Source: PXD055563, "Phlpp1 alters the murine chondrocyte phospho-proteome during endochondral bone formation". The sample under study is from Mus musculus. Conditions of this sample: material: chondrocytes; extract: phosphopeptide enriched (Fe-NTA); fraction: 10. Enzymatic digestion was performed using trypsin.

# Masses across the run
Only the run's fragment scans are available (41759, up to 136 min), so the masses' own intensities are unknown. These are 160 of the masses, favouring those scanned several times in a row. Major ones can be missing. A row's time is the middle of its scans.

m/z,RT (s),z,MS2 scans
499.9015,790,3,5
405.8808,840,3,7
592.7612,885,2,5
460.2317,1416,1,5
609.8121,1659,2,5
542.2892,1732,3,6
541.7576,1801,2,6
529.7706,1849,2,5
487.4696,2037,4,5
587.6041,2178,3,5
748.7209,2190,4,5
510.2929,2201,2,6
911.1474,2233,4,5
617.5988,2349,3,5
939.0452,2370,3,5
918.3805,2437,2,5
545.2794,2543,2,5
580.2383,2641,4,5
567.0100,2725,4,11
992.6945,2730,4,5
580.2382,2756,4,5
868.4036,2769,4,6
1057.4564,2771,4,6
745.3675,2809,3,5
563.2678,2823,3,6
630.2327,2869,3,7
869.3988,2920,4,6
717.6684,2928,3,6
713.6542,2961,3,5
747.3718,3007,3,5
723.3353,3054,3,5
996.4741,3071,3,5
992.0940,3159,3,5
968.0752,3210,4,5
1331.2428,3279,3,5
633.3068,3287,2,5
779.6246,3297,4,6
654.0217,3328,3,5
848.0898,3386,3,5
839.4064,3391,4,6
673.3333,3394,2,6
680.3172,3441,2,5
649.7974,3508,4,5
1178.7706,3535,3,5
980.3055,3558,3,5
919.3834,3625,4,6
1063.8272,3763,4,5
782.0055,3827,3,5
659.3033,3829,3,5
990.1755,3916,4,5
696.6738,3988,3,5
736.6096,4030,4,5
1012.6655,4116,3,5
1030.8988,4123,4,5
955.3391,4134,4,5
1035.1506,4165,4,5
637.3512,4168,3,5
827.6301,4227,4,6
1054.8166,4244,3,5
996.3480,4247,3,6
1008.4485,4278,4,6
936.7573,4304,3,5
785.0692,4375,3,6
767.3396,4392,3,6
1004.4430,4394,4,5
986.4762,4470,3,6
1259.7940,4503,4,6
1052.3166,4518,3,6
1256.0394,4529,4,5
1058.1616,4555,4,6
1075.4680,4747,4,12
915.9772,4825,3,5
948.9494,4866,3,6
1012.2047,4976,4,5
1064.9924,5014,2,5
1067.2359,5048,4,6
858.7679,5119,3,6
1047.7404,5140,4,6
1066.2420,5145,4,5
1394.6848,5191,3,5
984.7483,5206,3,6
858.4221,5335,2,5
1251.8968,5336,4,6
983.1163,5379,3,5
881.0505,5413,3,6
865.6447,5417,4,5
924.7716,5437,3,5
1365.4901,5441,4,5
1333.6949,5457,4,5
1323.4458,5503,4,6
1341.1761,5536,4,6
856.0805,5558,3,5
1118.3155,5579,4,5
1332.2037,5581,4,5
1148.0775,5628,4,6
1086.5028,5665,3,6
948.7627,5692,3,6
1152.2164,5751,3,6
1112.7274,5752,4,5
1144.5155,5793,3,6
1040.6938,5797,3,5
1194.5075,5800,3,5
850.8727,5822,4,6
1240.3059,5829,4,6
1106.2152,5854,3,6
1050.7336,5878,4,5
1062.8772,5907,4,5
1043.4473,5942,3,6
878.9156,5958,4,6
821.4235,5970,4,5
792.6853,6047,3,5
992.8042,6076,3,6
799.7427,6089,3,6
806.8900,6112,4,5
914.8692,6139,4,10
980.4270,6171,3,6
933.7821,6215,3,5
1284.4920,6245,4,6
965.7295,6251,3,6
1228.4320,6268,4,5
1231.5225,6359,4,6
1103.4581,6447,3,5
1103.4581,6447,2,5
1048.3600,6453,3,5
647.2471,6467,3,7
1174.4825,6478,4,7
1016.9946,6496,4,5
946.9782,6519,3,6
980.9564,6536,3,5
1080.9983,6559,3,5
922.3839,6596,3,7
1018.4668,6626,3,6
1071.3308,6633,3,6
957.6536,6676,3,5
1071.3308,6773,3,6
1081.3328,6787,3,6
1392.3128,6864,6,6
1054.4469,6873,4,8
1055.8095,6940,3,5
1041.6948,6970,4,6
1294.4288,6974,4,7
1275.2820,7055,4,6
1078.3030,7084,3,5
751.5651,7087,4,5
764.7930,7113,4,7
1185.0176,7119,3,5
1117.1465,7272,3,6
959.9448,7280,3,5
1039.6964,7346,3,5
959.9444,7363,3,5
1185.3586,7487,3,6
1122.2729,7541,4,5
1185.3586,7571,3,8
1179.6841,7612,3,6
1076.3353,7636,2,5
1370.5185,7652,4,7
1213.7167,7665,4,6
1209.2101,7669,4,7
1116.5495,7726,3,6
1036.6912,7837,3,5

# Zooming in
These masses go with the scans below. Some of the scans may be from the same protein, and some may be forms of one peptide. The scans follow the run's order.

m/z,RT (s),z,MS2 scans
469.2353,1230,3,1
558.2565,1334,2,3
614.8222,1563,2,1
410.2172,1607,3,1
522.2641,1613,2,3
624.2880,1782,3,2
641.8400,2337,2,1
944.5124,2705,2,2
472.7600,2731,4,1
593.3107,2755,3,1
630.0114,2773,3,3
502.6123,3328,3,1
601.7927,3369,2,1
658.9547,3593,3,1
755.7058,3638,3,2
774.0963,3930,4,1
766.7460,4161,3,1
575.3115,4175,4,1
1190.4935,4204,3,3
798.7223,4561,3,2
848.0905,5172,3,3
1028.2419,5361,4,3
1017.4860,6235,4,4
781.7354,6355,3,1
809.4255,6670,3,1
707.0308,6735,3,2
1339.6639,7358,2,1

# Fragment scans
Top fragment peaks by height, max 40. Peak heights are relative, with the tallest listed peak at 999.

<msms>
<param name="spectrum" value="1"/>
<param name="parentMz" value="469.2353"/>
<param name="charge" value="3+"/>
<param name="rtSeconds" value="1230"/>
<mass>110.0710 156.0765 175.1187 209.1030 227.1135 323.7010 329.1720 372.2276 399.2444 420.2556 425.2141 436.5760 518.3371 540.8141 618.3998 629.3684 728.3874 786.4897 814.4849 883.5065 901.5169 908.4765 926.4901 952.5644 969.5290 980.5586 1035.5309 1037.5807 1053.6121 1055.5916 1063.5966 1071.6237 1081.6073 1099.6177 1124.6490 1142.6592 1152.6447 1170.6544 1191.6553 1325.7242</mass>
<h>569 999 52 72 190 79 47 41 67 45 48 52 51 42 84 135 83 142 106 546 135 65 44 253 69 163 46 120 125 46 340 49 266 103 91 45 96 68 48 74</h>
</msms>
ID: (tmtpro)-RGQPAS(ph)PTAH [fairly confident, 90%] or (tmtpro)-RGQPASPT(ph)AH [doubtful, 5%]
The doubt is over which residue is modified.
Protein: Transcription cofactor vestigial-like protein 4 (Vgll4, Q80V24)
Matched peaks for the leading candidate: 156.0765 y1, 110.0710 H immonium, 883.5065 b6-H3PO4, 1081.6073 b8-H3PO4, 227.1135 y2, 980.5586 b7-H3PO4, 786.4897 a5, 629.3684 b3-NH3, 814.4849 b5, 1152.6447 b9-H3PO4, 618.3998 a3, 323.7010 b3^2, 209.1030 y2-H2O, 436.5760 precursor-H3PO4^3, 518.3371 b2, 425.2141 y4, 372.2276 b4^2

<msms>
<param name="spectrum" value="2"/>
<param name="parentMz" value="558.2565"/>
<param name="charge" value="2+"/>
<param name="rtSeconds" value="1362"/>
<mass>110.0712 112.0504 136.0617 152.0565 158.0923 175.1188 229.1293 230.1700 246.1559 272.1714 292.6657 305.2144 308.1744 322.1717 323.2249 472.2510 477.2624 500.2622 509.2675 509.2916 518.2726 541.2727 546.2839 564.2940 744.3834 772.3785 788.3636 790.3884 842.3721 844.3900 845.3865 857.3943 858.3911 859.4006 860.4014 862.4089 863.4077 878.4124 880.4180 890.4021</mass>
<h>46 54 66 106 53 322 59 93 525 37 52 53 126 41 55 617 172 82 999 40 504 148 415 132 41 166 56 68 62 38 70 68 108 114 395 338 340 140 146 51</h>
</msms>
ID: (tmtpro)-GDS(ph)PEAR [confident, 99%]
Protein: Vinculin (Vcl, Q64727)
Matched peaks: 509.2675 precursor-H3PO4^2, 472.2510 y4, 246.1559 y2, 546.2839 b3-H3PO4, 175.1188 y1, 477.2624 b2, 772.3785 b5-H3PO4, 541.2727 y5-H3PO4, 229.1293 y2-NH3, 305.2144 cleaved tag, 158.0923 y1-NH3

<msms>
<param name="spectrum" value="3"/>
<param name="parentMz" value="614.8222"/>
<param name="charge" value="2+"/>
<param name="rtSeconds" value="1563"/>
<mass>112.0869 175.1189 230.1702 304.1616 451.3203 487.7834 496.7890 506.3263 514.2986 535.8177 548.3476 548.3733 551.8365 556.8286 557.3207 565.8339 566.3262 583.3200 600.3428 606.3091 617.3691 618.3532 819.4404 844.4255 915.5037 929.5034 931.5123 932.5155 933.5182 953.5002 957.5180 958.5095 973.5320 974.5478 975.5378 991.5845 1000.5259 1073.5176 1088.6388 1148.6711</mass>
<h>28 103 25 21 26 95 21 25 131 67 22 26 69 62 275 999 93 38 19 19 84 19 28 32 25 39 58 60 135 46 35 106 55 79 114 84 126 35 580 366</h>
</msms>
ID: (tmtpro)-SRS(ph)PIER [fairly confident, 95%]
Protein: Transcription cofactor vestigial-like protein 4 (Vgll4, Q80V24)
Matched peaks: 565.8339 precursor-H3PO4^2, 514.2986 y4, 175.1189 y1, 617.3691 b3-H3PO4, 583.3200 y5-H3PO4, 112.0869 R-NH3 immonium, 548.3476 b2, 304.1616 y2, 606.3091 precursor-NH3^2

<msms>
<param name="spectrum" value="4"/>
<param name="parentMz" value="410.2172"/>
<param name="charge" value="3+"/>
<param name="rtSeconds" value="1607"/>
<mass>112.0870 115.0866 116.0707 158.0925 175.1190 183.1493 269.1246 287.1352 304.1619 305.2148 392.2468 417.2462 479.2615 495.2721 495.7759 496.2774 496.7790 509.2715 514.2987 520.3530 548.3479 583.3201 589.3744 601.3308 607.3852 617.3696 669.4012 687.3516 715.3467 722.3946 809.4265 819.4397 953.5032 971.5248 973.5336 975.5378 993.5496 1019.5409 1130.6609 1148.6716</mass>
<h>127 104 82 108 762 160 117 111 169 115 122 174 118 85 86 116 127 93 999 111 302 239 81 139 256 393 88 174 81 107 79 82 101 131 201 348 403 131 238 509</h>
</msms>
Same neutral mass as scan 3, in a different charge state. The peaks in common include that scan's b2, y1, y2 and y4.
ID: (tmtpro)-SRS(ph)PIER [confident, 98%]
Protein: Transcription cofactor vestigial-like protein 4 (Vgll4, Q80V24)
Matched peaks: 514.2987 y4, 175.1190 y1, 617.3696 b3-H3PO4, 548.3479 b2, 583.3201 y5-H3PO4, 687.3516 a3, 417.2462 y3, 304.1619 y2, 112.0870 R-NH3 immonium, 392.2468 b1, 305.2148 cleaved tag, 520.3530 a2, 287.1352 y2-NH3, 158.0925 y1-NH3, 715.3467 b3

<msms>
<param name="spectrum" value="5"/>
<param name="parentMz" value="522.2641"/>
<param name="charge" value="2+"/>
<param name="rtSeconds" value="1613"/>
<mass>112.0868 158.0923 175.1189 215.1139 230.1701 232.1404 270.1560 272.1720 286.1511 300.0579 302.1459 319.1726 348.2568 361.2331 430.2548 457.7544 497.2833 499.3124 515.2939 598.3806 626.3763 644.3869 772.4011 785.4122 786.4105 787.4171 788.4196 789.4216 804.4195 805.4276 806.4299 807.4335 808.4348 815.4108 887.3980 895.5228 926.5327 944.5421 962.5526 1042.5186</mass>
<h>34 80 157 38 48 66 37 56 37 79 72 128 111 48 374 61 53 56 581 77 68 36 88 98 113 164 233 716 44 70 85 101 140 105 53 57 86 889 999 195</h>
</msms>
ID: (tmtpro)-GS(ph)PVSGR [leaning, 80%] or other [doubtful, 20%]
Protein: Brefeldin A-inhibited guanine nucleotide-exchange protein 2 (Arfgef2, A2A5R2), if the peptide is right
Matched peaks: 515.2939 y5, 175.1189 y1, 319.1726 y3, 158.0923 y1-NH3, 302.1459 y3-NH3, 232.1404 y2, 497.2833 y5-H2O, 215.1139 y2-NH3, 112.0868 R-NH3 immonium

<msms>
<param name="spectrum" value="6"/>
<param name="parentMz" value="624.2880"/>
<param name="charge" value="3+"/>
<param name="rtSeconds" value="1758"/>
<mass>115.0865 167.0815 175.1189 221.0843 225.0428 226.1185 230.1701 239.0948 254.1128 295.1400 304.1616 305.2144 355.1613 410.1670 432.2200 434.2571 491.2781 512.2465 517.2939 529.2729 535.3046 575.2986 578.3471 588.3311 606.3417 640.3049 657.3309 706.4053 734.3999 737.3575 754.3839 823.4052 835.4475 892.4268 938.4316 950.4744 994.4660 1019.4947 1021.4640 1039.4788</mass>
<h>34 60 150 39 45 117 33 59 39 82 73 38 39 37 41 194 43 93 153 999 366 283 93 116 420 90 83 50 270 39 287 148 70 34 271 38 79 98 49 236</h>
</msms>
ID: (tmtpro)-ETAQTDS(ph)PQPQER [confident, 99%]
Protein: Capping protein-inhibiting regulator of actin dynamics (Cracd, Q5PR69)
Matched peaks: 529.2729 y4, 606.3417 b3, 535.3046 b2, 754.3839 y6, 938.4316 y8-H3PO4, 734.3999 b4, 1039.4788 y9-H3PO4, 434.2571 b1, 517.2939 b2-H2O, 175.1189 y1, 823.4052 y7-H3PO4, 226.1185 int PQ, 588.3311 b3-H2O, 1019.4947 b7-H3PO4, 512.2465 y4-NH3, 578.3471 a3, 640.3049 y5-NH3, 657.3309 y5, 304.1616 y2, 835.4475 b5, 706.4053 a4, 432.2200 y3, 355.1613 int PQE, 737.3575 y6-NH3, 950.4744 b6, 305.2144 cleaved tag

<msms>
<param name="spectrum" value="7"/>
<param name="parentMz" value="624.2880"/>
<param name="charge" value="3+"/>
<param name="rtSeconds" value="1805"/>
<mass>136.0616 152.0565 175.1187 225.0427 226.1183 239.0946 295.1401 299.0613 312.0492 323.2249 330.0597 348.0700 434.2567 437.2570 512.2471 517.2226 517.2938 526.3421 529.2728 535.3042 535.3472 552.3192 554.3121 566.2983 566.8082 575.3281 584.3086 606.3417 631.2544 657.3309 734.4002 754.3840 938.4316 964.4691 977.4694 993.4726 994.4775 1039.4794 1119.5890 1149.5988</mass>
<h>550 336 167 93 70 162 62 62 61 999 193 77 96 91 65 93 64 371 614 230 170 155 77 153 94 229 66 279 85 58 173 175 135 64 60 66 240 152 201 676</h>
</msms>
The same precursor as scan 6. Shared peaks include scan 6's b1, b2, b3, b4, y1, y4, y5 and y6.
ID: (tmtpro)-ETAQTDS(ph)PQPQER [confident, 98%]
Protein: Capping protein-inhibiting regulator of actin dynamics (Cracd, Q5PR69)
Matched peaks: 529.2728 y4, 606.3417 b3, 535.3042 b2, 754.3840 y6, 734.4002 b4, 175.1187 y1, 1039.4794 y9-H3PO4, 938.4316 y8-H3PO4, 434.2567 b1, 512.2471 y4-NH3, 517.2938 b2-H2O, 657.3309 y5

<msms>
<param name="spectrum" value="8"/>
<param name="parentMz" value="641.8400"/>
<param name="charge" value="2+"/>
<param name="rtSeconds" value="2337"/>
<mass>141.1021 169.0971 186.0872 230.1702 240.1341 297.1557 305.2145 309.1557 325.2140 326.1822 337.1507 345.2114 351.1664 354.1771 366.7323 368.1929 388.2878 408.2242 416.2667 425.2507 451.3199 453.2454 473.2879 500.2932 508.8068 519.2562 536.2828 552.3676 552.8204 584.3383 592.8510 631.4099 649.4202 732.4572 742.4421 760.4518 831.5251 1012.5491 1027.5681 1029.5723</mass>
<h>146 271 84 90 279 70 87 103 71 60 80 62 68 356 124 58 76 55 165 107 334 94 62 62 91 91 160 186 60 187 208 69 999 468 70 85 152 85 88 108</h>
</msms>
ID: not identified

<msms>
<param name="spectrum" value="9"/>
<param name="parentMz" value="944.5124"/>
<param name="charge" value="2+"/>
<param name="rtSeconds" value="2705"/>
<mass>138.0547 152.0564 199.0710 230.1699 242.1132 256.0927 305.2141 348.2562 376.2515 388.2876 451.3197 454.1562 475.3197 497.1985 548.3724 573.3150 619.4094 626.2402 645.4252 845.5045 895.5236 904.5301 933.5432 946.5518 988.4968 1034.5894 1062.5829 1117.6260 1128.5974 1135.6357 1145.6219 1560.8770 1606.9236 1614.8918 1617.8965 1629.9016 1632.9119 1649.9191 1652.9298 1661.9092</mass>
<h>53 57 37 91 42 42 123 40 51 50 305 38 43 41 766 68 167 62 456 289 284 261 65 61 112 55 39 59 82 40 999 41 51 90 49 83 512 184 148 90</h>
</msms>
ID: (tmtpro)-AVNSTRET(ph)PPK(tmtpro) [confident, 99%]
Protein: Heterochromatin protein 1-binding protein 3 (Hp1bp3, Q3TEA8)
Matched peaks: 1145.6219 b8-H3PO4, 548.3724 y2, 645.4252 y3, 451.3197 y1, 895.5236 precursor-H3PO4^2, 305.2141 cleaved tag, 573.3150 b8-H3PO4^2, 933.5432 b6, 1034.5894 a7, 376.2515 b1, 475.3197 b2, 348.2562 a1, 1062.5829 b7

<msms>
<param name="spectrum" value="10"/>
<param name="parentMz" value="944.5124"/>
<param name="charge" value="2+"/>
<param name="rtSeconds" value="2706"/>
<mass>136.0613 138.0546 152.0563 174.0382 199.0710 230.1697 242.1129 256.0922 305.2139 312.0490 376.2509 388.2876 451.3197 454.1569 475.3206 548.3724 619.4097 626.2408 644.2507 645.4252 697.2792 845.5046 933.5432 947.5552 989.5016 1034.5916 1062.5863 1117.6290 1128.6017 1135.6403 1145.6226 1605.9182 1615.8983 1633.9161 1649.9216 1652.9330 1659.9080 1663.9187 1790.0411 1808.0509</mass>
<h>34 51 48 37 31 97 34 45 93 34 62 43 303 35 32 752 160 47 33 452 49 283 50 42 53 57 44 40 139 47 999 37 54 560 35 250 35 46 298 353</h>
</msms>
Same precursor as scan 9 and at about the same time. Shared peaks include that scan's b1, b2, b6, b7, y1, y2 and y3.
ID: (tmtpro)-AVNSTRET(ph)PPK(tmtpro) [confident, 99%]
Protein: Heterochromatin protein 1-binding protein 3 (Hp1bp3, Q3TEA8)
Matched peaks: 1145.6226 b8-H3PO4, 548.3724 y2, 645.4252 y3, 451.3197 y1, 305.2139 cleaved tag, 376.2509 b1, 1034.5916 a7, 933.5432 b6, 1062.5863 b7, 475.3206 b2

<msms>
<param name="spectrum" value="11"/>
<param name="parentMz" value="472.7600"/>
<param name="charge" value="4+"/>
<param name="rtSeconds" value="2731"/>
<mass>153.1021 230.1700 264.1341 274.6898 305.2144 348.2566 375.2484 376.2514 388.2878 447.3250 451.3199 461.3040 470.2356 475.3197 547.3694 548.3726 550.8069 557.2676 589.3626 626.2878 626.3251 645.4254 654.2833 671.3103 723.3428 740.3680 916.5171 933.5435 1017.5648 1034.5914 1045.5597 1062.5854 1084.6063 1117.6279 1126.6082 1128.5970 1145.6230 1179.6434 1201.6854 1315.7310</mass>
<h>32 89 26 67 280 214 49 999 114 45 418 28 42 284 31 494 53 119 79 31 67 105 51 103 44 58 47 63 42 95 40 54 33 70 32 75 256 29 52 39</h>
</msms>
The same neutral mass as scan 9, in a different charge state and at about the same time. Shared peaks include scan 9's b1, b2, b6, b7, y1, y2 and y3.
ID: (tmtpro)-AVNSTRET(ph)PPK(tmtpro) [confident, 99%]
Protein: Heterochromatin protein 1-binding protein 3 (Hp1bp3, Q3TEA8)
Matched peaks: 376.2514 b1, 548.3726 y2, 451.3199 y1, 475.3197 b2, 305.2144 cleaved tag, 1145.6230 b8-H3PO4, 348.2566 a1, 645.4254 y3, 1034.5914 a7, 589.3626 b3, 274.6898 y2^2, 933.5435 b6, 1062.5854 b7, 1201.6854 y8-H3PO4, 916.5171 b6-NH3, 447.3250 a2, 1045.5597 b7-NH3, 1315.7310 y9-H3PO4

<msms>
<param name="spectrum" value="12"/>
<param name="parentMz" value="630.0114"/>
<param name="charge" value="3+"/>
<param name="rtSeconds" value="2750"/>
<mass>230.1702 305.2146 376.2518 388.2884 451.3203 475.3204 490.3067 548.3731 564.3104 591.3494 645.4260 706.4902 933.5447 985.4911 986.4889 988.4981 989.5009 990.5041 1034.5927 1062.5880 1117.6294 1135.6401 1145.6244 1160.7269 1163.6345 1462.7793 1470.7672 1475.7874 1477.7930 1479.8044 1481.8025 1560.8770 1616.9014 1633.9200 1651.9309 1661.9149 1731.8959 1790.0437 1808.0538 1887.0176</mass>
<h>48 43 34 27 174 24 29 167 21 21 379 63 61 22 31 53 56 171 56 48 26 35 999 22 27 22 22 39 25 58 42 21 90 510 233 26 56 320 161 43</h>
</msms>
Same neutral mass as scan 11, at another charge and at about the same time. Shared peaks include scan 11's b1, b2, b6, b7, y1, y2 and y3.
ID: (tmtpro)-AVNSTRET(ph)PPK(tmtpro) [confident, 99%]
Protein: Heterochromatin protein 1-binding protein 3 (Hp1bp3, Q3TEA8)
Matched peaks: 1145.6244 b8-H3PO4, 645.4260 y3, 451.3203 y1, 548.3731 y2, 933.5447 b6, 1034.5927 a7, 1062.5880 b7, 305.2146 cleaved tag, 376.2518 b1, 475.3204 b2

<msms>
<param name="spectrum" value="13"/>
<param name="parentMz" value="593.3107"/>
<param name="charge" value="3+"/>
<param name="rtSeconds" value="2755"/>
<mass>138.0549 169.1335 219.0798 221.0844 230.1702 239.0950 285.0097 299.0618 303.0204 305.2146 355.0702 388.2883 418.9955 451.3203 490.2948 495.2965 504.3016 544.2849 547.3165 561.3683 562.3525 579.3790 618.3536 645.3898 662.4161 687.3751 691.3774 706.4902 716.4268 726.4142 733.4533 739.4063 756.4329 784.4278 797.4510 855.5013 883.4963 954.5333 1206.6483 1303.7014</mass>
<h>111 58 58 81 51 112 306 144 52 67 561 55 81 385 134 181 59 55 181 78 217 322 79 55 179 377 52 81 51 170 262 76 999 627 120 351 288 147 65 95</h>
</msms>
ID: (tmtpro)-GQGAS(ph)PVAM(ox)QK(tmtpro) [confident, 99%]
Protein: Vinculin (Vcl, Q64727)
Matched peaks: 784.4278 b6-H3PO4, 451.3203 y1, 687.3751 b5-H3PO4, 579.3790 y2, 883.4963 b7-H3PO4, 733.4533 y4-CH4SO, 562.3525 y2-NH3, 547.3165 b3, 662.4161 y3-CH4SO, 726.4142 y3, 954.5333 b8-H3PO4, 490.2948 b2, 797.4510 y4, 618.3536 b4, 561.3683 y2-H2O, 305.2146 cleaved tag, 219.0798 int AM(ox)

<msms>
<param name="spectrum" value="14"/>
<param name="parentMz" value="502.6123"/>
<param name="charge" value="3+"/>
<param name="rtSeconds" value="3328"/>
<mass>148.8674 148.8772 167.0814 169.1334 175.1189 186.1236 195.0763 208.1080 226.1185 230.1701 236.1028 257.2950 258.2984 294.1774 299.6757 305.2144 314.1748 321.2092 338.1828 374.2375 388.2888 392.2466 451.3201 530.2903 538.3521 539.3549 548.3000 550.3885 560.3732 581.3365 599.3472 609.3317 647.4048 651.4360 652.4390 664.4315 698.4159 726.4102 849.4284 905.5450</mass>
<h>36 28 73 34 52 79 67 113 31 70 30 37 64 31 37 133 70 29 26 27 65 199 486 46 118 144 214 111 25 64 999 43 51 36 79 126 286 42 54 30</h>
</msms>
ID: (tmtpro)-SSS(ph)PVNVK(tmtpro) [leaning, 80%] or (tmtpro)-SS(ph)SPVNVK(tmtpro) [doubtful, 15%]
The doubt is over which residue is modified.
Protein: Heterogeneous nuclear ribonucleoprotein U (Hnrnpu, Q8VEK3)
Matched peaks for the leading candidate: 451.3201 y1, 548.3000 b3-H3PO4, 392.2466 b1, 305.2144 cleaved tag, 664.4315 y3, 550.3885 y2, 647.4048 y3-NH3

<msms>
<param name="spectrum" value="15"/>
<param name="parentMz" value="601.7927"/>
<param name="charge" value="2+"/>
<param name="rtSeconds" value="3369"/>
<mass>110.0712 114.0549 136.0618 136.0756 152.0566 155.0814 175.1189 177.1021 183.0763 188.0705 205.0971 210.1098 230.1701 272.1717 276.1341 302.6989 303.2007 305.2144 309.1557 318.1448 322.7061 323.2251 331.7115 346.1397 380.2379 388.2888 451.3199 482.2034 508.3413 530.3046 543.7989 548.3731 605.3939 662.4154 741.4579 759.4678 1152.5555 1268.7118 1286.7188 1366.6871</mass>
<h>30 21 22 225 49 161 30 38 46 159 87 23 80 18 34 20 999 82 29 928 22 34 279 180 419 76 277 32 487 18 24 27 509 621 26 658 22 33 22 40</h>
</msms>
ID: (ac)-AS(ph)YPGPGK(tmtpro) [confident, 99%]
Protein: AMP deaminase 2 (Ampd2, Q9DBT5)
Matched peaks: 318.1448 int YPG, 759.4678 y5, 662.4154 y4, 605.3939 y3, 508.3413 y2, 380.2379 y5^2, 331.7115 y4^2, 451.3199 y1, 136.0756 Y immonium, 346.1397 b3-H3PO4, 155.0814 int PG, 305.2144 cleaved tag, 183.0763 b2-H3PO4, 309.1557 int PGPG, 114.0549 b1

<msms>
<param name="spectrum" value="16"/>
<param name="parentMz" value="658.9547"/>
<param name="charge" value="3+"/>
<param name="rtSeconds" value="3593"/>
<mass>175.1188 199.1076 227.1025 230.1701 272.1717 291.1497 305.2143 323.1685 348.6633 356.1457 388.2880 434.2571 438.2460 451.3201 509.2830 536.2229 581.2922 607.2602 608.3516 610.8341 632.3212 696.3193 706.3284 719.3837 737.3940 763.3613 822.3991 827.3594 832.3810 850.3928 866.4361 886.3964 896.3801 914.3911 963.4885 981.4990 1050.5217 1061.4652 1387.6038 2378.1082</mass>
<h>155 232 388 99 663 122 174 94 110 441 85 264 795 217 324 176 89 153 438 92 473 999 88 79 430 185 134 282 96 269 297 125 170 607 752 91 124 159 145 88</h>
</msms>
ID: (tmtpro)-EM(ox)DMSPEEVAPS(ph)PR [confident, 99%]
Protein: E3 ubiquitin-protein ligase TRIM32 (Trim32, Q8CH72)
Matched peaks: 696.3193 b3, 438.2460 y4-H3PO4, 963.4885 y9-H3PO4, 272.1717 y2, 914.3911 b5, 632.3212 b3-CH4SO, 356.1457 int PEE, 608.3516 y6-H3PO4, 737.3940 y7-H3PO4, 227.1025 int PE, 509.2830 y5-H3PO4, 866.4361 y8-H3PO4, 827.3594 b4, 850.3928 b5-CH4SO, 434.2571 b1, 199.1076 int PE-CO, 763.3613 b4-CH4SO, 536.2229 y4, 305.2143 cleaved tag, 896.3801 b5-H2O, 1061.4652 y9, 175.1188 y1, 607.2602 y5, 886.3964 a5, 1050.5217 y10-H3PO4, 581.2922 b2, 706.3284 y6

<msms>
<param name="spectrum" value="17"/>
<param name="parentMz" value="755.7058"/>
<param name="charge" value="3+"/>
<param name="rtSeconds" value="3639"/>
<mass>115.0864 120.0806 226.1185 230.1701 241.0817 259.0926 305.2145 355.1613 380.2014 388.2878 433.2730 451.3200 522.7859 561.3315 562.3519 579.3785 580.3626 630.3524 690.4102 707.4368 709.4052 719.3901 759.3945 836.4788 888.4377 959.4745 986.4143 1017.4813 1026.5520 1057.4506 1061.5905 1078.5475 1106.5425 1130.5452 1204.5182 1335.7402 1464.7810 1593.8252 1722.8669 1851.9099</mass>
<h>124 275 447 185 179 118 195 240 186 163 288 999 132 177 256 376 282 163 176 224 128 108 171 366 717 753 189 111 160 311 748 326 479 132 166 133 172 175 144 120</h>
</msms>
ID: (tmtpro)-QQS(ph)EEAFPQEQQK(tmtpro) [confident, 99%]
Protein: D-glucuronyl C5-epimerase (Glce, Q9EPS3)
Matched peaks: 451.3200 y1, 959.4745 b6-H3PO4, 1061.5905 y6, 888.4377 b5-H3PO4, 1106.5425 b7-H3PO4, 226.1185 int PQ, 579.3785 y2, 836.4788 y4, 1057.4506 b6, 433.2730 b1, 120.0806 F immonium, 562.3519 y2-NH3, 355.1613 int PQE, 707.4368 y3, 305.2145 cleaved tag, 986.4143 b5, 241.0817 int EE-H2O, 561.3315 b2, 690.4102 y3-NH3, 759.3945 b4-H3PO4, 1204.5182 b7, 630.3524 b3-H3PO4, 522.7859 y6-NH3^2, 259.0926 int EE

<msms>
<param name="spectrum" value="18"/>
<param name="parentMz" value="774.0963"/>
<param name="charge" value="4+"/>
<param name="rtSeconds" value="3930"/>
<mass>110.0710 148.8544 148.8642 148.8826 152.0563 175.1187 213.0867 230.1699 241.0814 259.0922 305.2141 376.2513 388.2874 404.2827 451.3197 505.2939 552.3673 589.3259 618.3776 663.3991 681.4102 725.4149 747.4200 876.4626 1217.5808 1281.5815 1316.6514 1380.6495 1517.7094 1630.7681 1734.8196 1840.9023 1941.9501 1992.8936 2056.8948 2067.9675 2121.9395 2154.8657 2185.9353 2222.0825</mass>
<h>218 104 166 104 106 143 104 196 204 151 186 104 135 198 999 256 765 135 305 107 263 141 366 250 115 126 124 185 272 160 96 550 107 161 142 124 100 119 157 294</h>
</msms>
ID: (tmtpro)-AELEEM(ox)EEVHPS(ph)DEEEEETK(tmtpro) [confident, 99%]
Protein: Microtubule-associated protein 1A (Map1a, Q9QYR6)
Matched peaks: 451.3197 y1, 552.3673 y2, 747.4200 b4, 618.3776 b3, 1517.7094 b10, 681.4102 y3, 505.2939 b2, 876.4626 b5, 110.0710 H immonium, 241.0814 int EE-H2O, 305.2141 cleaved tag, 1380.6495 b9, 2185.9353 b16-H3PO4, 259.0922 int EE, 2056.8948 b15-H3PO4, 1281.5815 b8, 1316.6514 b9-CH4SO, 2154.8657 b15, 1217.5808 b8-CH4SO, 663.3991 y3-H2O, 376.2513 b1

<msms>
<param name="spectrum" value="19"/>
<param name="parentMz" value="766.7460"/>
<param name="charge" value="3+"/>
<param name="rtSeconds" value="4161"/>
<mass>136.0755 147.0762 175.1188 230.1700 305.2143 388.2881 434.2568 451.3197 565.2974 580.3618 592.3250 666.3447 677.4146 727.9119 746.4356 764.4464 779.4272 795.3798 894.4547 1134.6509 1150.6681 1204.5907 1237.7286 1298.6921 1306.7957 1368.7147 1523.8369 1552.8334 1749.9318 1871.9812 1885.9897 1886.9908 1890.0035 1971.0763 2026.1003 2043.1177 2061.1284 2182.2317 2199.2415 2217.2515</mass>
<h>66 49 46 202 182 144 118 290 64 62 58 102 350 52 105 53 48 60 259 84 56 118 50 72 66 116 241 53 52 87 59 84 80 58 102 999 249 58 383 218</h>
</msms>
ID: (tmtpro)-EMTLDQK(tmtpro)S(ph)PEK(tmtpro) [confident, 99%]
Protein: Microtubule-associated protein 1A (Map1a, Q9QYR6)
Matched peaks: 677.4146 y3, 451.3197 y1, 894.4547 b5, 1523.8369 b8-H3PO4, 305.2143 cleaved tag, 434.2568 b1, 746.4356 y4-H3PO4, 666.3447 b3, 1306.7957 y6-H3PO4, 565.2974 b2, 580.3618 y2, 1749.9318 b10-H3PO4, 727.9119 b7^2, 779.4272 b4

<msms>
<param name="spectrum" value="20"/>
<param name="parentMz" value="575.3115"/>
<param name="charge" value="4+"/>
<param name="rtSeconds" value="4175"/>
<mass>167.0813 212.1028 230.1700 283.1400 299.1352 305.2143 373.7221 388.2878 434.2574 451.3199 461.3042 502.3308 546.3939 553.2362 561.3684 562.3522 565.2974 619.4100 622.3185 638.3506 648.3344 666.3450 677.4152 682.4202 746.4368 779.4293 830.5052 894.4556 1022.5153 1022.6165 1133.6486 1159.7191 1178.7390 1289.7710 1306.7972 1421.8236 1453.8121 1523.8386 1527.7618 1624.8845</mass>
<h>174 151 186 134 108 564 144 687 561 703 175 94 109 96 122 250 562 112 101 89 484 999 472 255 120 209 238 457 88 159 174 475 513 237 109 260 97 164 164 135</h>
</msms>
The same neutral mass as scan 19, in a different charge state and at about the same time. Recurring here: scan 19's b1, b2, b3, b4, b5, y1 and y3.
ID: (tmtpro)-EMTLDQK(tmtpro)S(ph)PEK(tmtpro) [confident, 99%]
Protein: Microtubule-associated protein 1A (Map1a, Q9QYR6)
Matched peaks: 666.3450 b3, 451.3199 y1, 305.2143 cleaved tag, 565.2974 b2, 434.2574 b1, 1178.7390 y5-H3PO4, 648.3344 b3-H2O, 677.4152 y3, 894.4556 b5, 1421.8236 y7-H3PO4, 562.3522 y2-H2O, 779.4293 b4, 1523.8386 b8-H3PO4, 373.7221 y4-H3PO4^2, 561.3684 int QK(tmtpro), 746.4368 y4-H3PO4, 1306.7972 y6-H3PO4, 638.3506 a3, 1022.5153 b6

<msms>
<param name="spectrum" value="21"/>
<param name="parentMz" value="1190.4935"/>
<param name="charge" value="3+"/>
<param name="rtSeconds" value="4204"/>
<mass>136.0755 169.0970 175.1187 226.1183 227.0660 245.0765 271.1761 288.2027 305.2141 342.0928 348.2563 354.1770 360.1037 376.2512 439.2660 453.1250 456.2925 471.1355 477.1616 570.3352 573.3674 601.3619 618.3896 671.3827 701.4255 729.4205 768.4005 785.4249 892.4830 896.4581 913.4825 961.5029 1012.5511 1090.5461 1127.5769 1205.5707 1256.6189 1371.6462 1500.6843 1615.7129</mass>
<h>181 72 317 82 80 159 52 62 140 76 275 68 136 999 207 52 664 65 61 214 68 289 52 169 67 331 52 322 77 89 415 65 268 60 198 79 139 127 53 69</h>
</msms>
ID: (tmtpro)-APQQYS(ph)EDEDDYEDEDEDVQNTNPAIR [confident, 99%]
Protein: Ubiquitin carboxyl-terminal hydrolase BAP1 (Bap1, Q99PU7)
Matched peaks: 376.2512 b1, 456.2925 y4, 913.4825 y8, 729.4205 b4, 785.4249 y7, 175.1187 y1, 601.3619 b3, 348.2563 a1, 1012.5511 y9, 570.3352 y5, 439.2660 y4-NH3, 1127.5769 y10, 136.0755 Y immonium, 671.3827 y6, 245.0765 int ED, 305.2141 cleaved tag, 1256.6189 y11, 360.1037 int DED, 1371.6462 y12, 896.4581 y8-NH3, 226.1183 int PQ, 227.0660 int ED-H2O, 1205.5707 b8-H3PO4, 892.4830 b5, 342.0928 int DED-H2O, 169.0970 int PA, 1615.7129 y14, 573.3674 a3, 354.1770 int PQQ, 701.4255 a4, 961.5029 b6-H3PO4, 288.2027 y2, 1090.5461 b7-H3PO4, 1500.6843 y13, 768.4005 y7-NH3, 271.1761 y2-NH3

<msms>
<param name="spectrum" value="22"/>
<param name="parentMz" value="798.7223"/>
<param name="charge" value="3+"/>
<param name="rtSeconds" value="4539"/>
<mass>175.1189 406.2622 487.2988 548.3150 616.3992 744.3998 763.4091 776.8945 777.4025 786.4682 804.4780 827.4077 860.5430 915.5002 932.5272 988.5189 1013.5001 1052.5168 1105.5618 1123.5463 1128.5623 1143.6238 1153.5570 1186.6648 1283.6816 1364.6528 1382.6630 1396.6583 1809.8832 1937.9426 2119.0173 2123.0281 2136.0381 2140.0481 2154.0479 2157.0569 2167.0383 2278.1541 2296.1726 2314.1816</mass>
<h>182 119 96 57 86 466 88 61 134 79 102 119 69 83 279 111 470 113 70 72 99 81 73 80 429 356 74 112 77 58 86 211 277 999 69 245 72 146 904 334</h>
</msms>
ID: (tmtpro)-GWLRDPNAS(ph)PGDAGEQAIR [fairly confident, 90%]
Protein: Vinculin (Vcl, Q64727)
Matched peaks: 1013.5001 y10, 744.3998 y7, 1283.6816 b9-H3PO4, 932.5272 b5, 175.1189 y1, 487.2988 y4, 915.5002 b5-NH3, 1143.6238 b7, 1809.8832 b15-H3PO4, 1153.5570 y12-H3PO4, 776.8945 b12-H3PO4^2, 1937.9426 b16-H3PO4, 548.3150 b2

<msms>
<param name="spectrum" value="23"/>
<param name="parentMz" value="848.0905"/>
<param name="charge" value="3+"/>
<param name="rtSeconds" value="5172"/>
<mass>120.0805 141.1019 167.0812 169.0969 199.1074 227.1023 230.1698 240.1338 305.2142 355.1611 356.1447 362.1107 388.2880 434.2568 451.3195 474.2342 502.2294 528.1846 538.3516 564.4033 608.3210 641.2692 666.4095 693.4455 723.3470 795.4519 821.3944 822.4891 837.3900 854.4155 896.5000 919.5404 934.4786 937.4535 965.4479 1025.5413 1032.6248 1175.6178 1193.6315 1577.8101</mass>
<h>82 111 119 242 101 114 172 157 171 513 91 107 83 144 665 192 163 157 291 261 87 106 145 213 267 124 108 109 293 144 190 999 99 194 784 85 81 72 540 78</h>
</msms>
ID: (tmtpro)-ESSDNQPPS(ph)PSLPEELK(tmtpro) [leaning, 80%] or (tmtpro)-ESSDNQPPSPS(ph)LPEELK(tmtpro) [doubtful, 20%]
The doubt is over which residue is modified.
Protein: Capping protein-inhibiting regulator of actin dynamics (Cracd, Q5PR69)
Matched peaks for the leading candidate: 919.5404 y5, 965.4479 b6, 451.3195 y1, 837.3900 b5, 723.3470 b4, 564.4033 y2, 693.4455 y3, 937.4535 a6, 305.2142 cleaved tag, 434.2568 b1, 227.1023 int PE, 822.4891 y4, 362.1107 int PPS(ph), 199.1074 int PE-CO, 356.1447 int PEE, 608.3210 b3, 1032.6248 y6, 1577.8101 y11

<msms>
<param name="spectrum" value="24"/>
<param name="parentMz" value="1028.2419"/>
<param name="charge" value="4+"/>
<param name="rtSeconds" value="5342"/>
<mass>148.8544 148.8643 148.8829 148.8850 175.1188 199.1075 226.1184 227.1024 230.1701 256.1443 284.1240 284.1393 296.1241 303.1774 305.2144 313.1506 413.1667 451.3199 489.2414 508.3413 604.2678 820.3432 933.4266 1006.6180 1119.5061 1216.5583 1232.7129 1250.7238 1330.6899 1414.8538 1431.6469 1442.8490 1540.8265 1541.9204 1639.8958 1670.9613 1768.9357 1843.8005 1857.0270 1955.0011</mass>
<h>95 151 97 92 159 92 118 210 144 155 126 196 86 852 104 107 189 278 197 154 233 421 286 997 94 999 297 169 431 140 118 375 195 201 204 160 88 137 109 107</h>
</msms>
ID: (tmtpro)-GK(tmtpro)ET(ph)PEPLVEEGPQSPEGESQPWLTDDADQR [confident, 99%]
Protein: Capping protein-inhibiting regulator of actin dynamics (Cracd, Q5PR69)
Matched peaks: 1216.5583 y10, 1006.6180 b4-H3PO4, 303.1774 y2, 1330.6899 b6, 820.3432 y7, 1442.8490 b8-H3PO4, 1232.7129 b6-H3PO4, 933.4266 y8, 604.2678 y5, 227.1024 int PE, 1639.8958 b9, 1541.9204 b9-H3PO4, 489.2414 y4, 284.1393 int PW, 1540.8265 b8, 413.1667 int EEGP, 1670.9613 b10-H3PO4, 175.1188 y1, 256.1443 int PW-CO, 1843.8005 y16, 284.1240 int EGP, 226.1184 int PQ, 1431.6469 y12, 1857.0270 b12-H3PO4, 1955.0011 b12, 313.1506 int PQS, 305.2144 cleaved tag, 1119.5061 y9, 199.1075 int PE-CO, 1768.9357 b10

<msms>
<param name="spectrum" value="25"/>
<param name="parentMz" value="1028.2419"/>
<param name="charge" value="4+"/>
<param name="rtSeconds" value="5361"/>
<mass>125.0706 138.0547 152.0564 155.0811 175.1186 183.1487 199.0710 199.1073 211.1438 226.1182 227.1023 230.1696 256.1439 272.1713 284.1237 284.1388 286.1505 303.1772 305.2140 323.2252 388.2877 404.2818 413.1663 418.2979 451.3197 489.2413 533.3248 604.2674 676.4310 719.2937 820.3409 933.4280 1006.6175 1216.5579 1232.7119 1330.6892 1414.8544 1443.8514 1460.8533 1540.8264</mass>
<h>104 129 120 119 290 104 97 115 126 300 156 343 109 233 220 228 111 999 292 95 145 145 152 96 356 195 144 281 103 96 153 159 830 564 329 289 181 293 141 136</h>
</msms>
Same precursor as scan 24 and at about the same time. The peaks in common include that scan's b8, y1, y2, y4, y5, y7, y8 and y10.
ID: (tmtpro)-GK(tmtpro)ET(ph)PEPLVEEGPQSPEGESQPWLTDDADQR [fairly confident, 85%] or other [doubtful, 15%]
Protein: Capping protein-inhibiting regulator of actin dynamics (Cracd, Q5PR69)
Matched peaks: 303.1772 y2, 1006.6175 b4-H3PO4, 1216.5579 y10, 1232.7119 b6-H3PO4, 226.1182 int PQ, 305.2140 cleaved tag, 175.1186 y1, 1330.6892 b6, 604.2674 y5, 284.1388 int PW, 284.1237 int EGP, 489.2413 y4, 933.4280 y8, 227.1023 int PE, 820.3409 y7, 413.1663 int EEGP, 1540.8264 b8, 211.1438 int PL, 155.0811 int GP, 199.1073 int PE-CO, 286.1505 y2-NH3, 256.1439 int PW-CO, 183.1487 int PL-CO, 719.2937 y6

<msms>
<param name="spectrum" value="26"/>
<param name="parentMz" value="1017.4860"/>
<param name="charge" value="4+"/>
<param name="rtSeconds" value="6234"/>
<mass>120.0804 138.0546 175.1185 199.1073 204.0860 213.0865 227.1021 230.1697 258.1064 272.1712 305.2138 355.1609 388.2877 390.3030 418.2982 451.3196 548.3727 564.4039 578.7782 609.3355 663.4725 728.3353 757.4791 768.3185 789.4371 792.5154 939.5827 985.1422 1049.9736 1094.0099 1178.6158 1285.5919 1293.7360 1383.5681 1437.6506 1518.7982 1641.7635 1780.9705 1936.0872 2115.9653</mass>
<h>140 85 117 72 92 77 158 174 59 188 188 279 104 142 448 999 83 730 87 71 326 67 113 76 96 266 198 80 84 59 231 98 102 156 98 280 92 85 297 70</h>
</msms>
ID: (tmtpro)-RC(cam)S(ph)VTS(ph)VESTVSSGTQTAIQDDPEQFEVIK(tmtpro) [tentative, 50%] or (tmtpro)-RC(cam)S(ph)VT(ph)SVESTVSSGTQTAIQDDPEQFEVIK(tmtpro) [doubtful, 25%] or (tmtpro)-RC(cam)SVT(ph)S(ph)VESTVSSGTQTAIQDDPEQFEVIK(tmtpro) [doubtful, 15%]
The doubt is over which residue is modified.
Protein: Brefeldin A-inhibited guanine nucleotide-exchange protein 2 (Arfgef2, A2A5R2)
Matched peaks for the leading candidate: 451.3196 y1, 564.4039 y2, 663.4725 y3, 355.1609 int PEQ, 792.5154 y4, 939.5827 y5, 305.2138 cleaved tag, 227.1021 int PE, 1383.5681 b8, 120.0804 F immonium, 1293.7360 y8, 1285.5919 b8-H3PO4, 789.4371 b4-H3PO4, 578.7782 b7-H3PO4^2, 213.0865 int DP, 199.1073 int PE-CO, 258.1064 int EQ

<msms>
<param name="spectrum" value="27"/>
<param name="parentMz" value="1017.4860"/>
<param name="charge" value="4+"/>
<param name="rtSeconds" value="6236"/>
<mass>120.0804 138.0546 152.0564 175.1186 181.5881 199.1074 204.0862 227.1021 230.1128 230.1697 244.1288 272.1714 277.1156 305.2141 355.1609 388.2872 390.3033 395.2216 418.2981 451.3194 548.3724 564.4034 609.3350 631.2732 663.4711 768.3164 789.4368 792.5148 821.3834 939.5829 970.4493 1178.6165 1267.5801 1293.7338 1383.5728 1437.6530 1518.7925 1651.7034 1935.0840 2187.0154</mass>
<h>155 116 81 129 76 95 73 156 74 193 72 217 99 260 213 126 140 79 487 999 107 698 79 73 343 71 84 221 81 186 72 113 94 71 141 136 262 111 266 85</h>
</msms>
ID: (tmtpro)-RC(cam)S(ph)VTS(ph)VESTVSSGTQTAIQDDPEQFEVIK(tmtpro) [doubtful, 30%] or (tmtpro)-RC(cam)S(ph)VT(ph)SVESTVSSGTQTAIQDDPEQFEVIK(tmtpro) [doubtful, 25%] or (tmtpro)-RC(cam)S(ph)VTSVESTVSS(ph)GTQTAIQDDPEQFEVIK(tmtpro) [doubtful, 5%] or (tmtpro)-RC(cam)S(ph)VTSVESTVS(ph)SGTQTAIQDDPEQFEVIK(tmtpro) [doubtful, 5%] or other [doubtful, 35%]
The doubt is over which residue is modified.
Protein: Brefeldin A-inhibited guanine nucleotide-exchange protein 2 (Arfgef2, A2A5R2), if the peptide is right
Matched peaks for the leading candidate: 451.3194 y1, 564.4034 y2, 663.4711 y3, 305.2141 cleaved tag, 792.5148 y4, 355.1609 int PEQ, 939.5829 y5, 227.1021 int PE, 120.0804 F immonium, 1383.5728 b8, 277.1156 int FE, 199.1074 int PE-CO, 789.4368 b4-H3PO4, 395.2216 b4-H3PO4^2, 230.1128 int TQ, 631.2732 int PEQFE, 970.4493 b5-H2O, 1293.7338 y8

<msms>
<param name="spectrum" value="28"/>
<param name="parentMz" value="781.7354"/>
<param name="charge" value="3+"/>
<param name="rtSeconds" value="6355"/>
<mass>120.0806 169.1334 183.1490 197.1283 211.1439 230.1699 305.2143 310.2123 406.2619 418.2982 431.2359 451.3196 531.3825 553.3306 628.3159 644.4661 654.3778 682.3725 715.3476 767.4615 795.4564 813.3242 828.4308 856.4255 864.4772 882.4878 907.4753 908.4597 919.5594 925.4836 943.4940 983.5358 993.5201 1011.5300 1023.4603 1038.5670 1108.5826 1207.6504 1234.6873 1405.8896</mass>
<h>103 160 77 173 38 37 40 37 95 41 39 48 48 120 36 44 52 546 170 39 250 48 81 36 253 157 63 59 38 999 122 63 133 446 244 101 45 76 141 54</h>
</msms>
ID: (tmtpro)-TFEISEPVIPLSQS(ph)QQR [confident, 98%]
Protein: Non-structural maintenance of chromosomes element 4 (Nsmce4a, G3XA30)
Matched peaks: 925.4836 y8-H3PO4, 682.3725 b3, 1011.5300 b6, 864.4772 b5-H2O, 795.4564 b4, 1023.4603 y8, 197.1283 int PV, 715.3476 y6-H3PO4, 169.1334 int PV-CO, 882.4878 b5, 1234.6873 y11-H3PO4, 993.5201 b6-H2O, 553.3306 b2, 120.0806 F immonium, 1038.5670 y9-H3PO4, 406.2619 b1, 828.4308 y7-H3PO4, 183.1490 int IP-CO, 1207.6504 b8, 983.5358 a6, 654.3778 a3, 813.3242 y6, 1108.5826 b7, 305.2143 cleaved tag, 767.4615 a4, 431.2359 y3, 211.1439 int IP, 310.2123 int PVI, 628.3159 y5-H3PO4

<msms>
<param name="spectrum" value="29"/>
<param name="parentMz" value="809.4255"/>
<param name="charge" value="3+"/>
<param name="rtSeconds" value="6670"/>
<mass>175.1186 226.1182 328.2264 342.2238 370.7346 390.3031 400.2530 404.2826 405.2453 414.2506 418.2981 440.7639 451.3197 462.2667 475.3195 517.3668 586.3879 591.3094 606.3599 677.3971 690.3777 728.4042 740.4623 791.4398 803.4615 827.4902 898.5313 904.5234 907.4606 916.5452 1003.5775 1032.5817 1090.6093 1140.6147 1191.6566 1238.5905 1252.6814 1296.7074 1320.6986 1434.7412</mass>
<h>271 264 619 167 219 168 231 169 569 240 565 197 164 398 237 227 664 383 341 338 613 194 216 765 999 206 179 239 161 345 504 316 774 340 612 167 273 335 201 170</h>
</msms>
ID: (tmtpro)-VAMANIQPQMLVAGATS(ph)IAR [tentative, 60%] or (tmtpro)-VAMANIQPQMLVAGAT(ph)SIAR [doubtful, 30%]
The doubt is over which residue is modified.
Protein: Vinculin (Vcl, Q64727)
Matched peaks for the leading candidate: 791.4398 b5, 606.3599 b3, 677.3971 b4, 1296.7074 y13-H3PO4, 1032.5817 b7, 175.1186 y1, 904.5234 b6, 475.3195 b2, 728.4042 y8-H3PO4, 404.2826 b1

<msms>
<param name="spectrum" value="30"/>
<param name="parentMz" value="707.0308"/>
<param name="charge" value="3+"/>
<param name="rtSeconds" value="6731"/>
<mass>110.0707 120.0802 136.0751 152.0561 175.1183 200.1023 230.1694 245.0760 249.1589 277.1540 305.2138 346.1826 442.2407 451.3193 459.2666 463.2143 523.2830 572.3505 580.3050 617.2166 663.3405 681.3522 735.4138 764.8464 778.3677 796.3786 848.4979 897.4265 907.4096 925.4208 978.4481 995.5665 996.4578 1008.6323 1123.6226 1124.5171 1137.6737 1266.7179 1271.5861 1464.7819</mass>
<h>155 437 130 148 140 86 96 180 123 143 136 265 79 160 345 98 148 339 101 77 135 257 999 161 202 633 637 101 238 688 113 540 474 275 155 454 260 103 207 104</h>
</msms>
ID: (tmtpro)-W(diox)GTDEAQFIYILGNR [fairly confident, 90%]
Protein: Annexin A6 (Anxa6, P14824)
Matched peaks: 735.4138 y6, 925.4208 b5, 848.4979 y7, 796.3786 b4, 995.5665 y8, 996.4578 b6, 1124.5171 b7, 120.0802 F immonium, 459.2666 y4, 572.3505 y5, 346.1826 y3, 681.3522 b3, 907.4096 b5-H2O, 1271.5861 b8, 778.3677 b4-H2O, 245.0760 int DE, 1123.6226 y9, 523.2830 b1, 277.1540 int IY, 175.1183 y1, 305.2138 cleaved tag, 663.3405 b3-H2O, 136.0751 Y immonium, 249.1589 int IY-CO, 978.4481 b6-H2O, 897.4265 a5, 580.3050 b2, 200.1023 int AQ, 442.2407 y4-NH3

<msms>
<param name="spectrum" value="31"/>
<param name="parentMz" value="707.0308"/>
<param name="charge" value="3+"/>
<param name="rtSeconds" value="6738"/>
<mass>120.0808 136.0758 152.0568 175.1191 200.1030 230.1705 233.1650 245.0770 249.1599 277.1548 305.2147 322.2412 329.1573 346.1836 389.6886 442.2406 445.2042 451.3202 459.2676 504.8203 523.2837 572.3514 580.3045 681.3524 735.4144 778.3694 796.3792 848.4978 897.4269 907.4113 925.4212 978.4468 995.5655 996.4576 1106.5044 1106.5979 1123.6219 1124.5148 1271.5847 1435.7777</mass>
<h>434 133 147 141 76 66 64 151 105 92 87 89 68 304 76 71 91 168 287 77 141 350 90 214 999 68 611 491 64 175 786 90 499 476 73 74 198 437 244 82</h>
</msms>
Same precursor as scan 30 and at about the same time. The peaks in common include scan 30's y1, y3, y4, y5, y6, y7, y8 and y9.
ID: (tmtpro)-W(diox)GTDEAQFIYILGNR [fairly confident, 90%]
Protein: Annexin A6 (Anxa6, P14824)
Matched peaks: 735.4144 y6, 925.4212 b5, 796.3792 b4, 995.5655 y8, 848.4978 y7, 996.4576 b6, 1124.5148 b7, 120.0808 F immonium, 572.3514 y5, 346.1836 y3, 459.2676 y4, 1271.5847 b8, 681.3524 b3, 1123.6219 y9, 907.4113 b5-H2O, 245.0770 int DE, 175.1191 y1, 523.2837 b1, 136.0758 Y immonium, 249.1599 int IY-CO, 277.1548 int IY, 580.3045 b2, 978.4468 b6-H2O, 305.2147 cleaved tag, 200.1030 int AQ, 1106.5979 y9-NH3, 1106.5044 b7-H2O, 442.2406 y4-NH3, 778.3694 b4-H2O, 329.1573 y3-NH3, 897.4269 a5

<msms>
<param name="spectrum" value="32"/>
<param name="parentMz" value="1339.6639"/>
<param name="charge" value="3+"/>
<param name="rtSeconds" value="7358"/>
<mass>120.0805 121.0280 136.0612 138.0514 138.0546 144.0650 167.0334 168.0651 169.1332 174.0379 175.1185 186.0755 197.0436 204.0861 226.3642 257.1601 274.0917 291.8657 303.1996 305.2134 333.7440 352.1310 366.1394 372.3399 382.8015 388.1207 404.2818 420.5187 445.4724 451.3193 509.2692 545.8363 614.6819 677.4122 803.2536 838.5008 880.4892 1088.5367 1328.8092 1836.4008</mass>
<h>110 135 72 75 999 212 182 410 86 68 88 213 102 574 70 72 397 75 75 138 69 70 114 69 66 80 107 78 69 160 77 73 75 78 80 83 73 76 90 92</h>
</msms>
ID: unidentified

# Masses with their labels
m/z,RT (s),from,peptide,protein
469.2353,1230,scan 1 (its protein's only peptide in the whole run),(tmtpro)-RGQPAS(ph)PTAH (site uncertain),Vgll4 (rests on one peptide)
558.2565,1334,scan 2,(tmtpro)-GDS(ph)PEAR,Vcl
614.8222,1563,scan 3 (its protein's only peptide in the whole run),(tmtpro)-SRS(ph)PIER,Vgll4 (rests on one peptide)
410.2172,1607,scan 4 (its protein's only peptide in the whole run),(tmtpro)-SRS(ph)PIER,Vgll4 (rests on one peptide)
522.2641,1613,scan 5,(tmtpro)-GS(ph)PVSGR (uncertain),"Arfgef2, if the peptide is right"
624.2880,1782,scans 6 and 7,(tmtpro)-ETAQTDS(ph)PQPQER,Cracd
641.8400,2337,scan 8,unknown,-
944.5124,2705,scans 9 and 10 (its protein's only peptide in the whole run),(tmtpro)-AVNSTRET(ph)PPK(tmtpro),Hp1bp3 (rests on one peptide)
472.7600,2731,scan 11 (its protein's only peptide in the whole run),(tmtpro)-AVNSTRET(ph)PPK(tmtpro),Hp1bp3 (rests on one peptide)
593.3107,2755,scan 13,(tmtpro)-GQGAS(ph)PVAM(ox)QK(tmtpro),Vcl
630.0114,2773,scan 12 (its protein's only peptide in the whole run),(tmtpro)-AVNSTRET(ph)PPK(tmtpro),Hp1bp3 (rests on one peptide)
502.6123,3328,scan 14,(tmtpro)-SSS(ph)PVNVK(tmtpro) (site uncertain),Hnrnpu
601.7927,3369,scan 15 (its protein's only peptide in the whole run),(ac)-AS(ph)YPGPGK(tmtpro),Ampd2 (rests on one peptide)
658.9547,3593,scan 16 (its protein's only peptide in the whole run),(tmtpro)-EM(ox)DMSPEEVAPS(ph)PR,Trim32 (rests on one peptide)
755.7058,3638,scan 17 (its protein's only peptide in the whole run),(tmtpro)-QQS(ph)EEAFPQEQQK(tmtpro),Glce (rests on one peptide)
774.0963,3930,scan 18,(tmtpro)-AELEEM(ox)EEVHPS(ph)DEEEEETK(tmtpro),Map1a
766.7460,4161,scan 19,(tmtpro)-EMTLDQK(tmtpro)S(ph)PEK(tmtpro),Map1a
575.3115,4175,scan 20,(tmtpro)-EMTLDQK(tmtpro)S(ph)PEK(tmtpro),Map1a
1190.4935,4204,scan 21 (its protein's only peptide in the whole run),(tmtpro)-APQQYS(ph)EDEDDYEDEDEDVQNTNPAIR,Bap1 (rests on one peptide)
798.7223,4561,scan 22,(tmtpro)-GWLRDPNAS(ph)PGDAGEQAIR,Vcl
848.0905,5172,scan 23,(tmtpro)-ESSDNQPPS(ph)PSLPEELK(tmtpro) (site uncertain),Cracd
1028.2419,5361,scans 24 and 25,(tmtpro)-GK(tmtpro)ET(ph)PEPLVEEGPQSPEGESQPWLTDDADQR,Cracd
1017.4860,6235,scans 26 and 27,(tmtpro)-RC(cam)S(ph)VTS(ph)VESTVSSGTQTAIQDDPEQFEVIK(tmtpro) (site uncertain),Arfgef2
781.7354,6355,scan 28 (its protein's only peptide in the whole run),(tmtpro)-TFEISEPVIPLSQS(ph)QQR,Nsmce4a (rests on one peptide)
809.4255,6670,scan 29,(tmtpro)-VAMANIQPQMLVAGATS(ph)IAR (site uncertain),Vcl
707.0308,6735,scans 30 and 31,(tmtpro)-W(diox)GTDEAQFIYILGNR,Anxa6
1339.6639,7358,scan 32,unknown,-

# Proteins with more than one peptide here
- Scans 1, 3 and 4: 2 peptides of Transcription cofactor vestigial-like protein 4 (Vgll4, Q80V24). These scans cover residues 107-113 and 266-275 of its 287 residues.
- Scans 2, 13, 22 and 29: 4 peptides of Vinculin (Vcl, Q64727). These scans cover residues 282-300, 342-352, 454-460 and 739-758 of its 1066 residues.
- Scans 6, 7, 23, 24 and 25: 3 peptides of Capping protein-inhibiting regulator of actin dynamics (Cracd, Q5PR69). These scans cover residues 479-509, 565-577 and 1068-1084 of its 1291 residues.
- Scans 18, 19 and 20: 2 peptides of Microtubule-associated protein 1A (Map1a, Q9QYR6). These scans cover residues 656-675 and 1573-1583 of its 2776 residues.